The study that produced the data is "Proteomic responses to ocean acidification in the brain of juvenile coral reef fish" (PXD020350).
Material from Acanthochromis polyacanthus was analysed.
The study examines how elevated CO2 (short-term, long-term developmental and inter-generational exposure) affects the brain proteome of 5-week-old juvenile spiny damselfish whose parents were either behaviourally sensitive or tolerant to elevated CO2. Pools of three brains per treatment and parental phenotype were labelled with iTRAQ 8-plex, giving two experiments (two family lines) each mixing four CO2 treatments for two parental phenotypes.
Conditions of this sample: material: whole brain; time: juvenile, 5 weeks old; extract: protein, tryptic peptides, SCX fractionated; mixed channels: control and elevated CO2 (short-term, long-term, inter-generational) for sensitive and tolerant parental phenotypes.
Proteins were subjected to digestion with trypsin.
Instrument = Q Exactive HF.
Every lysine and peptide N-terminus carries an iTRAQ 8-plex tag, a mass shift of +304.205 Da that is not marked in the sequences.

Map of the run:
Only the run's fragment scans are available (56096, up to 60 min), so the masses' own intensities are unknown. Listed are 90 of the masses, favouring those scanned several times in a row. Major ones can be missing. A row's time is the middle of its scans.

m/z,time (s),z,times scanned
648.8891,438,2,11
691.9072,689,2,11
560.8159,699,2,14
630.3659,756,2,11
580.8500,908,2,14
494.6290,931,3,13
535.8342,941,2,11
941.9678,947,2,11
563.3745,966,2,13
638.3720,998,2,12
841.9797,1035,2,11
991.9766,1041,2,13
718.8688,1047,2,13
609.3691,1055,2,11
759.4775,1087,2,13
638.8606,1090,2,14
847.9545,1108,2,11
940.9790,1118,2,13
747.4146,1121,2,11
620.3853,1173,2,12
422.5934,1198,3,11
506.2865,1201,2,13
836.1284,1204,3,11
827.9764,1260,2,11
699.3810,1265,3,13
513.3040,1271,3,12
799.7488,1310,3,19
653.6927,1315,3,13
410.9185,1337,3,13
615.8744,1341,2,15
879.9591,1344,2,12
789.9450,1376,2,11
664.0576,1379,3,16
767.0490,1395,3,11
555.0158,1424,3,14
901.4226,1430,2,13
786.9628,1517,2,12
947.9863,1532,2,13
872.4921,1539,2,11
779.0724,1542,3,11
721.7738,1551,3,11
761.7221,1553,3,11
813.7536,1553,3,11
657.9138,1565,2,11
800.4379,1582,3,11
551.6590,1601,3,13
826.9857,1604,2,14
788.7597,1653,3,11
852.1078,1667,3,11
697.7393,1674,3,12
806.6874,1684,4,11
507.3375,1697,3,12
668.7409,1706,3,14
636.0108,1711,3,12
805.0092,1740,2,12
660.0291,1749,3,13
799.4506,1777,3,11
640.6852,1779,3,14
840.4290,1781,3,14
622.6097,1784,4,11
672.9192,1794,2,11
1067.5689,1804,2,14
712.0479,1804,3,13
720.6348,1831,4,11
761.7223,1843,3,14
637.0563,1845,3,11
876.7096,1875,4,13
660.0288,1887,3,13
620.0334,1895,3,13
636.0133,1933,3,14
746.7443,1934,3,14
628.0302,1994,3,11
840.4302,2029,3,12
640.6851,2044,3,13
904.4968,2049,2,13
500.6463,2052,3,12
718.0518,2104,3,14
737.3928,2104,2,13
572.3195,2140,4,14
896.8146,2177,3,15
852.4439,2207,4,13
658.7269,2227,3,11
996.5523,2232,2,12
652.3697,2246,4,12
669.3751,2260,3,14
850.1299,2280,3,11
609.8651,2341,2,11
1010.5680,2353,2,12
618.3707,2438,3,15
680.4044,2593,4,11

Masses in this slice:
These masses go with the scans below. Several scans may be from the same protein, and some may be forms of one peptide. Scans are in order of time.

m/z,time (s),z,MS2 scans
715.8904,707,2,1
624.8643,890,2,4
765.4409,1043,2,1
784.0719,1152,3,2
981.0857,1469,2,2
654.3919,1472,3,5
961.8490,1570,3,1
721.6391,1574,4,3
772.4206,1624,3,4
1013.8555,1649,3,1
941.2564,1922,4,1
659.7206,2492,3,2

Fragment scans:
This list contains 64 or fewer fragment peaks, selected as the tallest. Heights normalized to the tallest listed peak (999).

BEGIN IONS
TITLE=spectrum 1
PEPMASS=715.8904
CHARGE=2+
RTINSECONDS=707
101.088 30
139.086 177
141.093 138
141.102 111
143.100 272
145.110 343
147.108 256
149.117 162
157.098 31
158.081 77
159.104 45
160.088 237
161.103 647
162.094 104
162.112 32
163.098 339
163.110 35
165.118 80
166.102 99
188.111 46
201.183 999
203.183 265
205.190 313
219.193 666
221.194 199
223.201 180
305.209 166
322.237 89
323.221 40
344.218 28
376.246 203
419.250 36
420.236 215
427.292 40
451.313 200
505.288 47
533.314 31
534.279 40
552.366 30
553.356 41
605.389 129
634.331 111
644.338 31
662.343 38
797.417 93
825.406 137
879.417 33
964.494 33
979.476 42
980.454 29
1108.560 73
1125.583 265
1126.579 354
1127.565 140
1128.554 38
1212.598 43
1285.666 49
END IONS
Putative IDs: {"AEEMNTK": "uncertain"}
Labelled peaks:
305.209	tag ion
376.246	b(1)
451.313	y(1)
505.288	b(2)
552.366	y(2)
634.331	b(3)
879.417	b(5)
980.454	b(6)

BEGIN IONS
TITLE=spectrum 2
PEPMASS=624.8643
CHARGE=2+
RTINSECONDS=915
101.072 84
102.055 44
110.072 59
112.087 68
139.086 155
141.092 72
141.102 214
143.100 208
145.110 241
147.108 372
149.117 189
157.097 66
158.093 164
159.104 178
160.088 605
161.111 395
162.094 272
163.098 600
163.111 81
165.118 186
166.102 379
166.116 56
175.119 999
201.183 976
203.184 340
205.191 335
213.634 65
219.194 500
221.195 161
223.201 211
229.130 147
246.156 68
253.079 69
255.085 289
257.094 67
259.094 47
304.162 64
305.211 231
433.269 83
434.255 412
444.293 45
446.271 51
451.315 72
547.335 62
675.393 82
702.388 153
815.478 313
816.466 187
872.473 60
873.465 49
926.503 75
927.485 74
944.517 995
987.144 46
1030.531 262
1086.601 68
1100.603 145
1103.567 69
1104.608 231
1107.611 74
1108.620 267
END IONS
Putative IDs: {"ELQQSIAR": "favoured"}
Labelled peaks:
101.072	imm Q
102.055	imm E
112.087	imm R-NH3
158.093	y(1)-NH3
175.119	y(1)
229.130	y(2)-NH3
246.156	y(2)
305.211	tag ion
434.255	b(1)
446.271	y(4)
547.335	b(2)
675.393	b(3)
702.388	y(6)
815.478	y(7)
872.473	b(5)-H2O
873.465	b(5)-NH3

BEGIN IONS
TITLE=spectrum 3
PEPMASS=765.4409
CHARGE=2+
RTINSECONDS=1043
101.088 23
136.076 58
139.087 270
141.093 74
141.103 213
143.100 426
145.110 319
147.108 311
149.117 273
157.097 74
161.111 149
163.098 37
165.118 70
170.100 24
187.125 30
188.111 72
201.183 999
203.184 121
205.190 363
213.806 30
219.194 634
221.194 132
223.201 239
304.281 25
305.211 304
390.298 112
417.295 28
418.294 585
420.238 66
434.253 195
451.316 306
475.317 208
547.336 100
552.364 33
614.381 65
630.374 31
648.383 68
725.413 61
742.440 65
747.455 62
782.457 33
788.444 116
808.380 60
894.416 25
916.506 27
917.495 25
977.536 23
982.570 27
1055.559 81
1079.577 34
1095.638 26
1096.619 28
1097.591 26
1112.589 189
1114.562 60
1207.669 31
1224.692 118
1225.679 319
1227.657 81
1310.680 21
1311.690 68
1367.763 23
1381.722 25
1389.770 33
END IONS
Putative IDs: {"LGPTDQYK": "secure"}
Labelled peaks:
136.076	imm Y
305.211	tag ion
390.298	a(1)
418.294	b(1)
420.238	y(4)-H2O++
451.316	y(1)
475.317	b(2)
614.381	y(2)
725.413	y(3)-NH3
742.440	y(3)
788.444	b(5)
916.506	b(6)
1055.559	y(6)
1079.577	b(7)
1112.589	y(7)

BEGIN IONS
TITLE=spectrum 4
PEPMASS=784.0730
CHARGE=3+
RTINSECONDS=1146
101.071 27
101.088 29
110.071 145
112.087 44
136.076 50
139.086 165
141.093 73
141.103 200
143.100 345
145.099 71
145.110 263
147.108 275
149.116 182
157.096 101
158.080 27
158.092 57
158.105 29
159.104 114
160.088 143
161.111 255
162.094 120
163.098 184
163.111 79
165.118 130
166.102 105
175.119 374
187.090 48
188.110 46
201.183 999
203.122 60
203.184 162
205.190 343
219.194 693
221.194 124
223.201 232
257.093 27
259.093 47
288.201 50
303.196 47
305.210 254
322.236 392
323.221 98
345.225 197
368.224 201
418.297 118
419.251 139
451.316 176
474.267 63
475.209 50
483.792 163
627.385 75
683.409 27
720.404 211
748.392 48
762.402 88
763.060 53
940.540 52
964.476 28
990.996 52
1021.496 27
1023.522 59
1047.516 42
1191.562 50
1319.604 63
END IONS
Putative IDs: {"NKDQGSM[Oxidation]EDFVEGLR picked at isotope +1": "probable"}
Labelled peaks:
101.071	imm Q
112.087	imm R-NH3
158.092	y(1)-NH3
175.119	y(1)
288.201	y(2)
305.210	tag ion
345.225	y(3)
419.251	b(1)
474.267	y(4)
483.792	b(3)++
720.404	y(6)
762.402	precursor-CH4SO+++
964.476	y(8)
1047.516	y(9)-CH4SO
1191.562	y(11)-CH4SO

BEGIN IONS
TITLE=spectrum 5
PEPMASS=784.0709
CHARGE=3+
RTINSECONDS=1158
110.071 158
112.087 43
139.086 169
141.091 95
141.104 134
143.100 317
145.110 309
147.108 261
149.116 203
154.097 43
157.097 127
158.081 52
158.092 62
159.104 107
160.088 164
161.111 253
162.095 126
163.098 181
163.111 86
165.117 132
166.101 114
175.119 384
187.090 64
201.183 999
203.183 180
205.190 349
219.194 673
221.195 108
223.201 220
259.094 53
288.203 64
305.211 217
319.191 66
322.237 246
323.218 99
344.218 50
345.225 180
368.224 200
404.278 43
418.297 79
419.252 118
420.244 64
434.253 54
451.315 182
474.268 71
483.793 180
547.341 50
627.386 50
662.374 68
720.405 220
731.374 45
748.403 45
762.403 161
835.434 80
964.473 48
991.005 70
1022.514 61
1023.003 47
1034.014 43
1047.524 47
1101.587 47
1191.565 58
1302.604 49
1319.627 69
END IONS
Putative IDs: {"NKDQGSM[Oxidation]EDFVEGLR picked at isotope +1": "secure"}
Labelled peaks:
112.087	imm R-NH3
158.092	y(1)-NH3
175.119	y(1)
288.203	y(2)
305.211	tag ion
345.225	y(3)
419.252	b(1)
474.268	y(4)
483.793	b(3)++
720.405	y(6)
762.403	precursor-CH4SO+++
835.434	y(7)
964.473	y(8)
1191.565	y(11)-CH4SO
1319.627	y(12)-CH4SO

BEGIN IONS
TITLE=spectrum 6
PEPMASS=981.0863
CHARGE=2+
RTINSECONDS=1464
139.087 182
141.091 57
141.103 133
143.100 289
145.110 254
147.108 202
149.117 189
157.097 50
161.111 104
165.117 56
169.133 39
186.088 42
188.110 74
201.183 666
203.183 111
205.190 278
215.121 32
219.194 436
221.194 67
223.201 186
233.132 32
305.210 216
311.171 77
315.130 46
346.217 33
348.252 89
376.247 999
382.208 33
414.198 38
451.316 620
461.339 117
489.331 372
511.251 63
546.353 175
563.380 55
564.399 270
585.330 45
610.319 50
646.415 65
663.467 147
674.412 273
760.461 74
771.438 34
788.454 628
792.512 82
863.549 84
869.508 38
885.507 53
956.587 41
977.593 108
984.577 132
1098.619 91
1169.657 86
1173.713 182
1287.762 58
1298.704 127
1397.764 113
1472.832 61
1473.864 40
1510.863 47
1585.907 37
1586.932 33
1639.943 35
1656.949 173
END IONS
Putative IDs: {"ALGQNPVNAEVLK": "secure"}
Labelled peaks:
186.088	internal-GQ
305.210	tag ion
311.171	internal-NPV
315.130	internal-NAE
348.252	a(1)
376.247	b(1)
382.208	internal-PVNA
414.198	internal-VNAE
451.316	y(1)
461.339	a(2)
489.331	b(2)
511.251	internal-PVNAE
546.353	b(3)
564.399	y(2)
610.319	internal-PVNAEV
646.415	a(4)
663.467	y(3)
674.412	b(4)
760.461	a(5)
771.438	b(5)-NH3
788.454	b(5)
792.512	y(4)
863.549	y(5)
885.507	b(6)
977.593	y(6)
984.577	b(7)
1098.619	b(8)
1169.657	b(9)
1173.713	y(8)
1287.762	y(9)
1298.704	b(10)
1397.764	b(11)
1472.832	y(11)
1510.863	b(12)
1585.907	y(12)

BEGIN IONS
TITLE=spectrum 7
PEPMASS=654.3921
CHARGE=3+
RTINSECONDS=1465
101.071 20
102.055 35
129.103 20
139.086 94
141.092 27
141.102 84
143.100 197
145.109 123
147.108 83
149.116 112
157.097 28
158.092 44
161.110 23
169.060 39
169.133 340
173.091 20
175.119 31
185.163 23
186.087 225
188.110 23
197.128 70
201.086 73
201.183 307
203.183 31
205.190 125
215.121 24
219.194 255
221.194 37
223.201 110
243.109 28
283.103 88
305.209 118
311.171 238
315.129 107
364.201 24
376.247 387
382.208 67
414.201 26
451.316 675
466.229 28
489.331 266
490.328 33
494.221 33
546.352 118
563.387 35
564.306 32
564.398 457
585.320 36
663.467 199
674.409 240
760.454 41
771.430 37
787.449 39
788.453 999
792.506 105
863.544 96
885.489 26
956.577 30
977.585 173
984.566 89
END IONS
Same neutral mass as scan 6, at another charge and at about the same time. Recurring here: scan 6's b(5), b(7), y(1), y(2), y(3), y(4), y(5) and y(6).
Putative IDs: {"ALGQNPVNAEVLK": "secure"}
Labelled peaks:
101.071	imm Q
102.055	imm E
158.092	internal-GQ-CO
169.133	internal-PV-CO
173.091	internal-AE-CO
186.087	internal-GQ
197.128	internal-PV
201.086	internal-AE
243.109	internal-QN
305.209	tag ion
311.171	internal-NPV
315.129	internal-NAE
376.247	b(1)
382.208	internal-PVNA
451.316	y(1)
489.331	b(2)
546.352	b(3)
564.398	y(2)
663.467	y(3)
674.409	b(4)
760.454	a(5)
771.430	b(5)-NH3
788.453	b(5)
792.506	y(4)
863.544	y(5)
956.577	a(7)
977.585	y(6)
984.566	b(7)

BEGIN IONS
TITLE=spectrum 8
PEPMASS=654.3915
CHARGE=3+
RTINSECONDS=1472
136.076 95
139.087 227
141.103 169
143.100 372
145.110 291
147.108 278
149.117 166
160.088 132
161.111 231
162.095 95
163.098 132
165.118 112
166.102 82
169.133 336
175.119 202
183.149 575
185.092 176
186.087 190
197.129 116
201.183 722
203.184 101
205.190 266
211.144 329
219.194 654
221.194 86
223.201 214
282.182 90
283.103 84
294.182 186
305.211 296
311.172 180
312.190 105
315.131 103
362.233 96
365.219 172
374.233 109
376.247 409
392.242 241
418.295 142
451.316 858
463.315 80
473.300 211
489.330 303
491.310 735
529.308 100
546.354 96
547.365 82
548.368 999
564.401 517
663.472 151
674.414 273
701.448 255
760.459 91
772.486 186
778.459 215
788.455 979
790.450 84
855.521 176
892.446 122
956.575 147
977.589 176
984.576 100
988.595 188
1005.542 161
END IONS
The same precursor as scan 7 and at about the same time. Recurring here: scan 7's b(3), b(4), b(5), b(7), y(1), y(2), y(3) and y(6).
Putative IDs: {"ALGQNPVNAEVLK": "secure"}
Labelled peaks:
305.211	tag ion
311.172	internal-NPV
315.131	internal-NAE
376.247	b(1)
451.316	y(1)
489.330	b(2)
529.308	y(12)+++
546.354	b(3)
564.401	y(2)
663.472	y(3)
674.414	b(4)
760.459	a(5)
788.455	b(5)
956.575	a(7)
977.589	y(6)
984.576	b(7)

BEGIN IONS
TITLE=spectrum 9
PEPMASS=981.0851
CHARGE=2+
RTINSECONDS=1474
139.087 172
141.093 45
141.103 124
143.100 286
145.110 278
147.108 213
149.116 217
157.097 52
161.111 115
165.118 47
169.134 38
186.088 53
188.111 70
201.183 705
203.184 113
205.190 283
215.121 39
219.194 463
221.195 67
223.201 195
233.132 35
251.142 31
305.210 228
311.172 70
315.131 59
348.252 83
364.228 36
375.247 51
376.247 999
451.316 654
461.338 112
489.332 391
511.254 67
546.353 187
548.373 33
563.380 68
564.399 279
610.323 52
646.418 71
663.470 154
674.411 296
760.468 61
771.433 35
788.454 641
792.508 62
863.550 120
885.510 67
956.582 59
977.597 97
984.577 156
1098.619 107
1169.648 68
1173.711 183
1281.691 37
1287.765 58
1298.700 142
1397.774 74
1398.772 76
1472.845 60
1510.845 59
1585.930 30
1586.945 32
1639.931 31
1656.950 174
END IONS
The same neutral mass as scan 7, in a different charge state and at about the same time. The peaks in common include scan 7's b(5), b(7), y(1), y(2), y(3), y(4), y(5) and y(6).
Putative IDs: {"ALGQNPVNAEVLK": "secure"}
Labelled peaks:
186.088	internal-GQ
305.210	tag ion
311.172	internal-NPV
315.131	internal-NAE
348.252	a(1)
376.247	b(1)
451.316	y(1)
461.338	a(2)
489.332	b(2)
511.254	internal-PVNAE
546.353	b(3)
564.399	y(2)
610.323	internal-PVNAEV
646.418	a(4)
663.470	y(3)
674.411	b(4)
771.433	b(5)-NH3
788.454	b(5)
792.508	y(4)
863.550	y(5)
885.510	b(6)
956.582	a(7)
977.597	y(6)
984.577	b(7)
1098.619	b(8)
1169.648	b(9)
1173.711	y(8)
1281.691	b(10)-NH3
1287.765	y(9)
1298.700	b(10)
1397.774	b(11)
1398.772	y(10)-NH3
1472.845	y(11)
1510.845	b(12)
1585.930	y(12)
1586.945	y(12) 13C

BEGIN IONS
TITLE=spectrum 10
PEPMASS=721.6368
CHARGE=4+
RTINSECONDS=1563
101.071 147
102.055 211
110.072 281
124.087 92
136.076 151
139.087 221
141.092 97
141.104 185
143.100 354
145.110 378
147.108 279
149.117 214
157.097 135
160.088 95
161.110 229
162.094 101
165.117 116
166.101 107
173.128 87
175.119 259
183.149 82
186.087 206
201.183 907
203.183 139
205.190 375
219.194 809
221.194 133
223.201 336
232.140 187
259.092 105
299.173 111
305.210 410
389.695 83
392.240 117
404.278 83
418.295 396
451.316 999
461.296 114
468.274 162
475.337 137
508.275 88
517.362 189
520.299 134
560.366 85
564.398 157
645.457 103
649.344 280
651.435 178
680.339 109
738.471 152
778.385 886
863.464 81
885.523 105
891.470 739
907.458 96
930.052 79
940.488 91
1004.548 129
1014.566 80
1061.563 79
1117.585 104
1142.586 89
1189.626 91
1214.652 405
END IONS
Putative IDs: {"SQEELLGQVQTSHQEFSSLK": "secure"}
Labelled peaks:
101.071	imm Q
102.055	imm E
110.072	imm H
305.210	tag ion
392.240	b(1)
451.316	y(1)
520.299	b(2)
564.398	y(2)
649.344	b(3)
651.435	y(3)
738.471	y(4)
778.385	b(4)
885.523	y(5)
891.470	b(5)
940.488	y(14)++
1004.548	b(6)
1014.566	y(6)
1061.563	b(7)
1189.626	b(8)

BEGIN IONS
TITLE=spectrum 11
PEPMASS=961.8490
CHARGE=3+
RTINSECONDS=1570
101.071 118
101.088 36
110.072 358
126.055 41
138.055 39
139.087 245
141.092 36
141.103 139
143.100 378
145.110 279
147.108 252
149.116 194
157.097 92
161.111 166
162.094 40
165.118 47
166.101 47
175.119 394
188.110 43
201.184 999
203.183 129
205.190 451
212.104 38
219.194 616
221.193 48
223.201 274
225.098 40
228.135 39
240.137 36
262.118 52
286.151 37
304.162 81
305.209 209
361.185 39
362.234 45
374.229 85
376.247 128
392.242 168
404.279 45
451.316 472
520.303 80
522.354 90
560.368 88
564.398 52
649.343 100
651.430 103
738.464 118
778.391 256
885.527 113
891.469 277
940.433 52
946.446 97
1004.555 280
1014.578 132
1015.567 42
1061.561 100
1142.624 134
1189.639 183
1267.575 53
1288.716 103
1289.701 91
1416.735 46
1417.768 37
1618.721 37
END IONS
Same neutral mass as scan 10, in a different charge state and at about the same time. The peaks in common include that scan's b(7), b(8), y(1), y(2), y(3), y(4), y(5) and y(6).
Putative IDs: {"SQEELLGQVQTSHQEFSSLK": "secure"}
Labelled peaks:
101.071	imm Q
110.072	imm H
305.209	tag ion
392.242	b(1)
451.316	y(1)
520.303	b(2)
564.398	y(2)
649.343	b(3)
651.430	y(3)
738.464	y(4)
778.391	b(4)
885.527	y(5)
891.469	b(5)
1004.555	b(6)
1014.578	y(6)
1061.561	b(7)
1142.624	y(7)
1189.639	b(8)
1288.716	b(9)

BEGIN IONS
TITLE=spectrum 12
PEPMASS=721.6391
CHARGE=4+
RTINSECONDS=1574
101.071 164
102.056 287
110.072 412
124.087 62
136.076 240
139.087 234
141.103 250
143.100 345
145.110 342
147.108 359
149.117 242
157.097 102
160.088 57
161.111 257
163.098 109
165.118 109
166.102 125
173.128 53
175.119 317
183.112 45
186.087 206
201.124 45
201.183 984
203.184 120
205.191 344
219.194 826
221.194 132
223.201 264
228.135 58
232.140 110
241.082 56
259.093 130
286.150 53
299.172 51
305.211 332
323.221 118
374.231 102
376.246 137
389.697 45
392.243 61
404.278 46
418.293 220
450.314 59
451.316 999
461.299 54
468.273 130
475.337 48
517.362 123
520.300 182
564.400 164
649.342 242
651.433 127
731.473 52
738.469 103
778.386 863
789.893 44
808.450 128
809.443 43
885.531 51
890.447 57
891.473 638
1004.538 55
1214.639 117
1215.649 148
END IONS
The same neutral mass as scan 11, in a different charge state and at about the same time. Shared peaks include that scan's b(3), b(4), b(5), y(1), y(2), y(3), y(4) and y(5).
Putative IDs: {"SQEELLGQVQTSHQEFSSLK": "secure"}
Labelled peaks:
101.071	imm Q
102.056	imm E
110.072	imm H
299.172	internal-LGQ
305.211	tag ion
392.243	b(1)
451.316	y(1)
520.300	b(2)
564.400	y(2)
649.342	b(3)
651.433	y(3)
738.469	y(4)
778.386	b(4)
885.531	y(5)
891.473	b(5)

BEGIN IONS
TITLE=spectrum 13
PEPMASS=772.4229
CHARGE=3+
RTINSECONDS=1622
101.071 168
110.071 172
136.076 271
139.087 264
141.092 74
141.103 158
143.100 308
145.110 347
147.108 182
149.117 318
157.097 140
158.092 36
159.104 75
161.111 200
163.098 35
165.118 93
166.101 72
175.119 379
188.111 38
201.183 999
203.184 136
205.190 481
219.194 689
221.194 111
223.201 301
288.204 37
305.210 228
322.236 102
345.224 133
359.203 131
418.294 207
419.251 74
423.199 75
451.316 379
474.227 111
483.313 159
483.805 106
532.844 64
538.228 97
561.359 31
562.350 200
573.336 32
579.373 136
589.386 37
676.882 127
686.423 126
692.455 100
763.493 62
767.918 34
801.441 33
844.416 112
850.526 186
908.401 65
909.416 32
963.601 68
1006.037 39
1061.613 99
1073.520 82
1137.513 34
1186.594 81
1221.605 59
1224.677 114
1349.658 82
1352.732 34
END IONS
Putative IDs: {"NKDQGSFEDIVEGLR": "probable"}
Labelled peaks:
101.071	imm Q
158.092	y(1)-NH3
175.119	y(1)
288.204	y(2)
305.210	tag ion
345.224	y(3)
419.251	b(1)
573.336	y(5)
686.423	y(6)
801.441	y(7)
1221.605	y(11)
1349.658	y(12)

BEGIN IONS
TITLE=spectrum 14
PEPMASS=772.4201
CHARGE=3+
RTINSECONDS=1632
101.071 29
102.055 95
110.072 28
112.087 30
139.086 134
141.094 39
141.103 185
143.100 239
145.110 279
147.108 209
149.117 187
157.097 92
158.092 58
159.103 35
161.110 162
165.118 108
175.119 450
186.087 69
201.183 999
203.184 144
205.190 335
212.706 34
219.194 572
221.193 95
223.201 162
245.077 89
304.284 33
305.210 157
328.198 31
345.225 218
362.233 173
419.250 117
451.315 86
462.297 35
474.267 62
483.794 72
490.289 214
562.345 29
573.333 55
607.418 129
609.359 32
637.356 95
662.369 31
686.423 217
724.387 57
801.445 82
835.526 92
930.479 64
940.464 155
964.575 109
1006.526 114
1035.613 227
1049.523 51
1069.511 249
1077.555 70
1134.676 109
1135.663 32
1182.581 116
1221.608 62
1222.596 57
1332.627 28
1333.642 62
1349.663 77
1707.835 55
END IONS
The same precursor as scan 13 and at about the same time. Recurring here: that scan's b(1), y(1), y(3), y(5), y(6), y(7), y(11) and y(12).
Putative IDs: {"NKDQGSFEDIVEGLR": "secure"}
Labelled peaks:
101.071	imm Q
102.055	imm E
112.087	imm R-NH3
158.092	y(1)-NH3
175.119	y(1)
305.210	tag ion
328.198	y(3)-NH3
345.225	y(3)
419.250	b(1)
474.267	y(4)
483.794	b(3)++
573.333	y(5)
686.423	y(6)
801.445	y(7)
930.479	y(8)
1077.555	y(9)
1221.608	y(11)
1332.627	y(12)-NH3
1349.663	y(12)
Probably co-isolated: GQFSTDELVAEVEKR (3+), giving b(2) 490.289, y(2) 607.418, b(3) 637.356, b(4) 724.387, y(4) 835.526, b(6) 940.464, y(5) 964.575, y(6) 1035.613, b(7) 1069.511, y(7) 1134.676

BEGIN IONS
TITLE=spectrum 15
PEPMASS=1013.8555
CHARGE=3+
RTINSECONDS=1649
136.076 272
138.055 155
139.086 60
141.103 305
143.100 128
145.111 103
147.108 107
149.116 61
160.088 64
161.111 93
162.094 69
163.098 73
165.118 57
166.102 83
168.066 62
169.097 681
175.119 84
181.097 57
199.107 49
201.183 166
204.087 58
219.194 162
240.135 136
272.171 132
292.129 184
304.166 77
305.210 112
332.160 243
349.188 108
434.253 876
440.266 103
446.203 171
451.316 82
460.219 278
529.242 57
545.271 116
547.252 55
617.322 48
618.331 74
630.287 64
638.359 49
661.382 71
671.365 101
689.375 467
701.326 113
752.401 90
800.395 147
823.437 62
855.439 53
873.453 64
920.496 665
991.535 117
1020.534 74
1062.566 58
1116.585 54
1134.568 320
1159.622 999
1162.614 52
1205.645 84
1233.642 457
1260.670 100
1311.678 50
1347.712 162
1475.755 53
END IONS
Putative IDs: {"EPSAPSFNVPAYQSTPAAPAGGPTPAPR": "secure"}
Labelled peaks:
136.076	imm Y
141.103	internal-AP-CO
169.097	internal-AP
175.119	y(1)
181.097	internal-TP-H2O
199.107	internal-TP
240.135	internal-PAA
272.171	y(2)
292.129	internal-YQ
305.210	tag ion
332.160	internal-PSF
434.253	b(1)
440.266	y(4)
446.203	internal-PSFN
460.219	internal-PAYQ
545.271	internal-PSFNV
547.252	internal-PAYQS
618.331	b(3)
638.359	y(6)
661.382	a(4)
671.365	b(4)-H2O
689.375	b(4)
752.401	y(8)
823.437	y(9)
855.439	y(18)++
873.453	b(6)
920.496	y(10)
991.535	y(11)
1020.534	b(7)
1062.566	y(12)
1134.568	b(8)
1159.622	y(13)
1205.645	a(9)
1233.642	b(9)
1260.670	y(14)
1347.712	y(15)
1475.755	y(16)

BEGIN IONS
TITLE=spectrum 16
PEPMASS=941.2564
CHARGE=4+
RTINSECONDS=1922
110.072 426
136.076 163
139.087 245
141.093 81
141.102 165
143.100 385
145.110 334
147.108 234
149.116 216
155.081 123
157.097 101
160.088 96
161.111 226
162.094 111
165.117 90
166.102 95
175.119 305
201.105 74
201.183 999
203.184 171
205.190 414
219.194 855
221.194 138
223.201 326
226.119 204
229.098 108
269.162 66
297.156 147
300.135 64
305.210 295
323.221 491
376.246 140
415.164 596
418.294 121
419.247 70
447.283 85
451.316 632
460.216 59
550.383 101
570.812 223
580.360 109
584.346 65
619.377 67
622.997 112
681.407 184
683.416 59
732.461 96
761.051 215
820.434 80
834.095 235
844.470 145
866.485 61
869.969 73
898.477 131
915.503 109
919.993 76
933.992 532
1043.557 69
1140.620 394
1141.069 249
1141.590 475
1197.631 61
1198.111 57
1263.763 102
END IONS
Putative IDs: no confident match

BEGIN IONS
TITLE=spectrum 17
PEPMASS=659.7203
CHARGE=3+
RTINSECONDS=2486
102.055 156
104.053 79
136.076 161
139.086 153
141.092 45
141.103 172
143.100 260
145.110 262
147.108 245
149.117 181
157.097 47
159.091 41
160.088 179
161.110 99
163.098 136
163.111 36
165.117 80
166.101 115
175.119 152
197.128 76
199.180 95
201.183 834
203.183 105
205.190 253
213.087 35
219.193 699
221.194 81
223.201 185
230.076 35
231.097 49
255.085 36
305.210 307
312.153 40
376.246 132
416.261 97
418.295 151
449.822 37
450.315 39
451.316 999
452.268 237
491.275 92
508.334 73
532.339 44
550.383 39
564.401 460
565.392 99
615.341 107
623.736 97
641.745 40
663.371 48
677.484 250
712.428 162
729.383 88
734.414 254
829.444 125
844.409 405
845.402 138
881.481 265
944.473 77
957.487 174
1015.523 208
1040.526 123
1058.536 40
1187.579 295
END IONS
Putative IDs: {"FYNDLTEILLK": "secure"}
Labelled peaks:
102.055	imm E
136.076	imm Y
305.210	tag ion
451.316	y(1)
564.401	y(2)
615.341	b(2)
677.484	y(3)
729.383	b(3)
844.409	b(4)
957.487	b(5)
1040.526	b(6)-H2O
1058.536	b(6)
1187.579	b(7)

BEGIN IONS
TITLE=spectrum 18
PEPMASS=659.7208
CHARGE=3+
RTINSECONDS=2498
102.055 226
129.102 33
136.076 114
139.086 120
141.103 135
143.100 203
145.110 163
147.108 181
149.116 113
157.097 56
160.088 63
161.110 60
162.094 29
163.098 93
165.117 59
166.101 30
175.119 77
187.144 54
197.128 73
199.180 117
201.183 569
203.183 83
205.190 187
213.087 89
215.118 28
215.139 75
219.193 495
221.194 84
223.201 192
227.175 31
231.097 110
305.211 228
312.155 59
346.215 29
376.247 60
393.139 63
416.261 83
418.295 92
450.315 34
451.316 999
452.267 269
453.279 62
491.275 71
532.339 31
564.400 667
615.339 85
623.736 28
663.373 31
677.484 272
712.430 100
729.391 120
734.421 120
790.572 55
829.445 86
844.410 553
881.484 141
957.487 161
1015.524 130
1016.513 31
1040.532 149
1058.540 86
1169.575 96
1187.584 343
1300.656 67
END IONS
Same precursor as scan 17 and at about the same time. Recurring here: that scan's b(2), b(4), b(5), b(6), b(7), y(1), y(2) and y(3).
Putative IDs: {"FYNDLTEILLK": "secure"}
Labelled peaks:
102.055	imm E
136.076	imm Y
187.144	internal-LT-CO
197.128	internal-LT-H2O
199.180	internal-IL-CO
213.087	internal-TE-H2O
215.139	internal-LT
227.175	internal-IL
231.097	internal-TE
305.211	tag ion
393.139	internal-YND
451.316	y(1)
564.400	y(2)
615.339	b(2)
677.484	y(3)
790.572	y(4)
844.410	b(4)
957.487	b(5)
1040.532	b(6)-H2O
1058.540	b(6)
1169.575	b(7)-H2O
1187.584	b(7)
1300.656	b(8)

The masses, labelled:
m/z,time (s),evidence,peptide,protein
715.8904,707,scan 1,AEEMNTK (uncertain),"EF-hand domain-containing protein (A0A3Q1G621), if the peptide is right"
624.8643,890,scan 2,ELQQSIAR (uncertain),"Programmed cell death 6-interacting protein (A0A3Q1FN14), if the peptide is right"
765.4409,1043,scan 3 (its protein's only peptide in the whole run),LGPTDQYK,Cytochrome c oxidase subunit NDUFA4 (A0A3Q1HRV9) (rests on one peptide)
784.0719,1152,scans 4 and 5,NKDQGSM[Oxidation]EDFVEGLR picked at isotope +1,EF-hand domain-containing protein (A0A3Q1G621)
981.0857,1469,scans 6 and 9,ALGQNPVNAEVLK,EF-hand domain-containing protein (A0A3Q1G621)
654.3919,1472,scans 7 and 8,ALGQNPVNAEVLK,EF-hand domain-containing protein (A0A3Q1G621)
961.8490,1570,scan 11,SQEELLGQVQTSHQEFSSLK,Programmed cell death 6-interacting protein (A0A3Q1FN14)
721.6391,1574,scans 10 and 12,SQEELLGQVQTSHQEFSSLK,Programmed cell death 6-interacting protein (A0A3Q1FN14)
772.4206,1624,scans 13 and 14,NKDQGSFEDIVEGLR,a variant or close relative of EF-hand domain-containing protein (A0A3Q1G621)
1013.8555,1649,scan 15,EPSAPSFNVPAYQSTPAAPAGGPTPAPR,Programmed cell death 6-interacting protein (A0A3Q1FN14)
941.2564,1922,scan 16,unknown,-
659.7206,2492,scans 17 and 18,FYNDLTEILLK,Programmed cell death 6-interacting protein (A0A3Q1FN14)

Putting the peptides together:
- Scans 4, 5, 6, 7, 8, 9, 13 and 14: 3 peptides of EF-hand domain-containing protein (A0A3Q1G621) or of its close relatives. Scan 1 may belong here too.
- Scans 10, 11, 12, 15, 17 and 18: 3 peptides of Programmed cell death 6-interacting protein (A0A3Q1FN14). These scans cover residues 625-644, 680-690 and 720-747 of its 867 residues. Scan 2 may belong here too.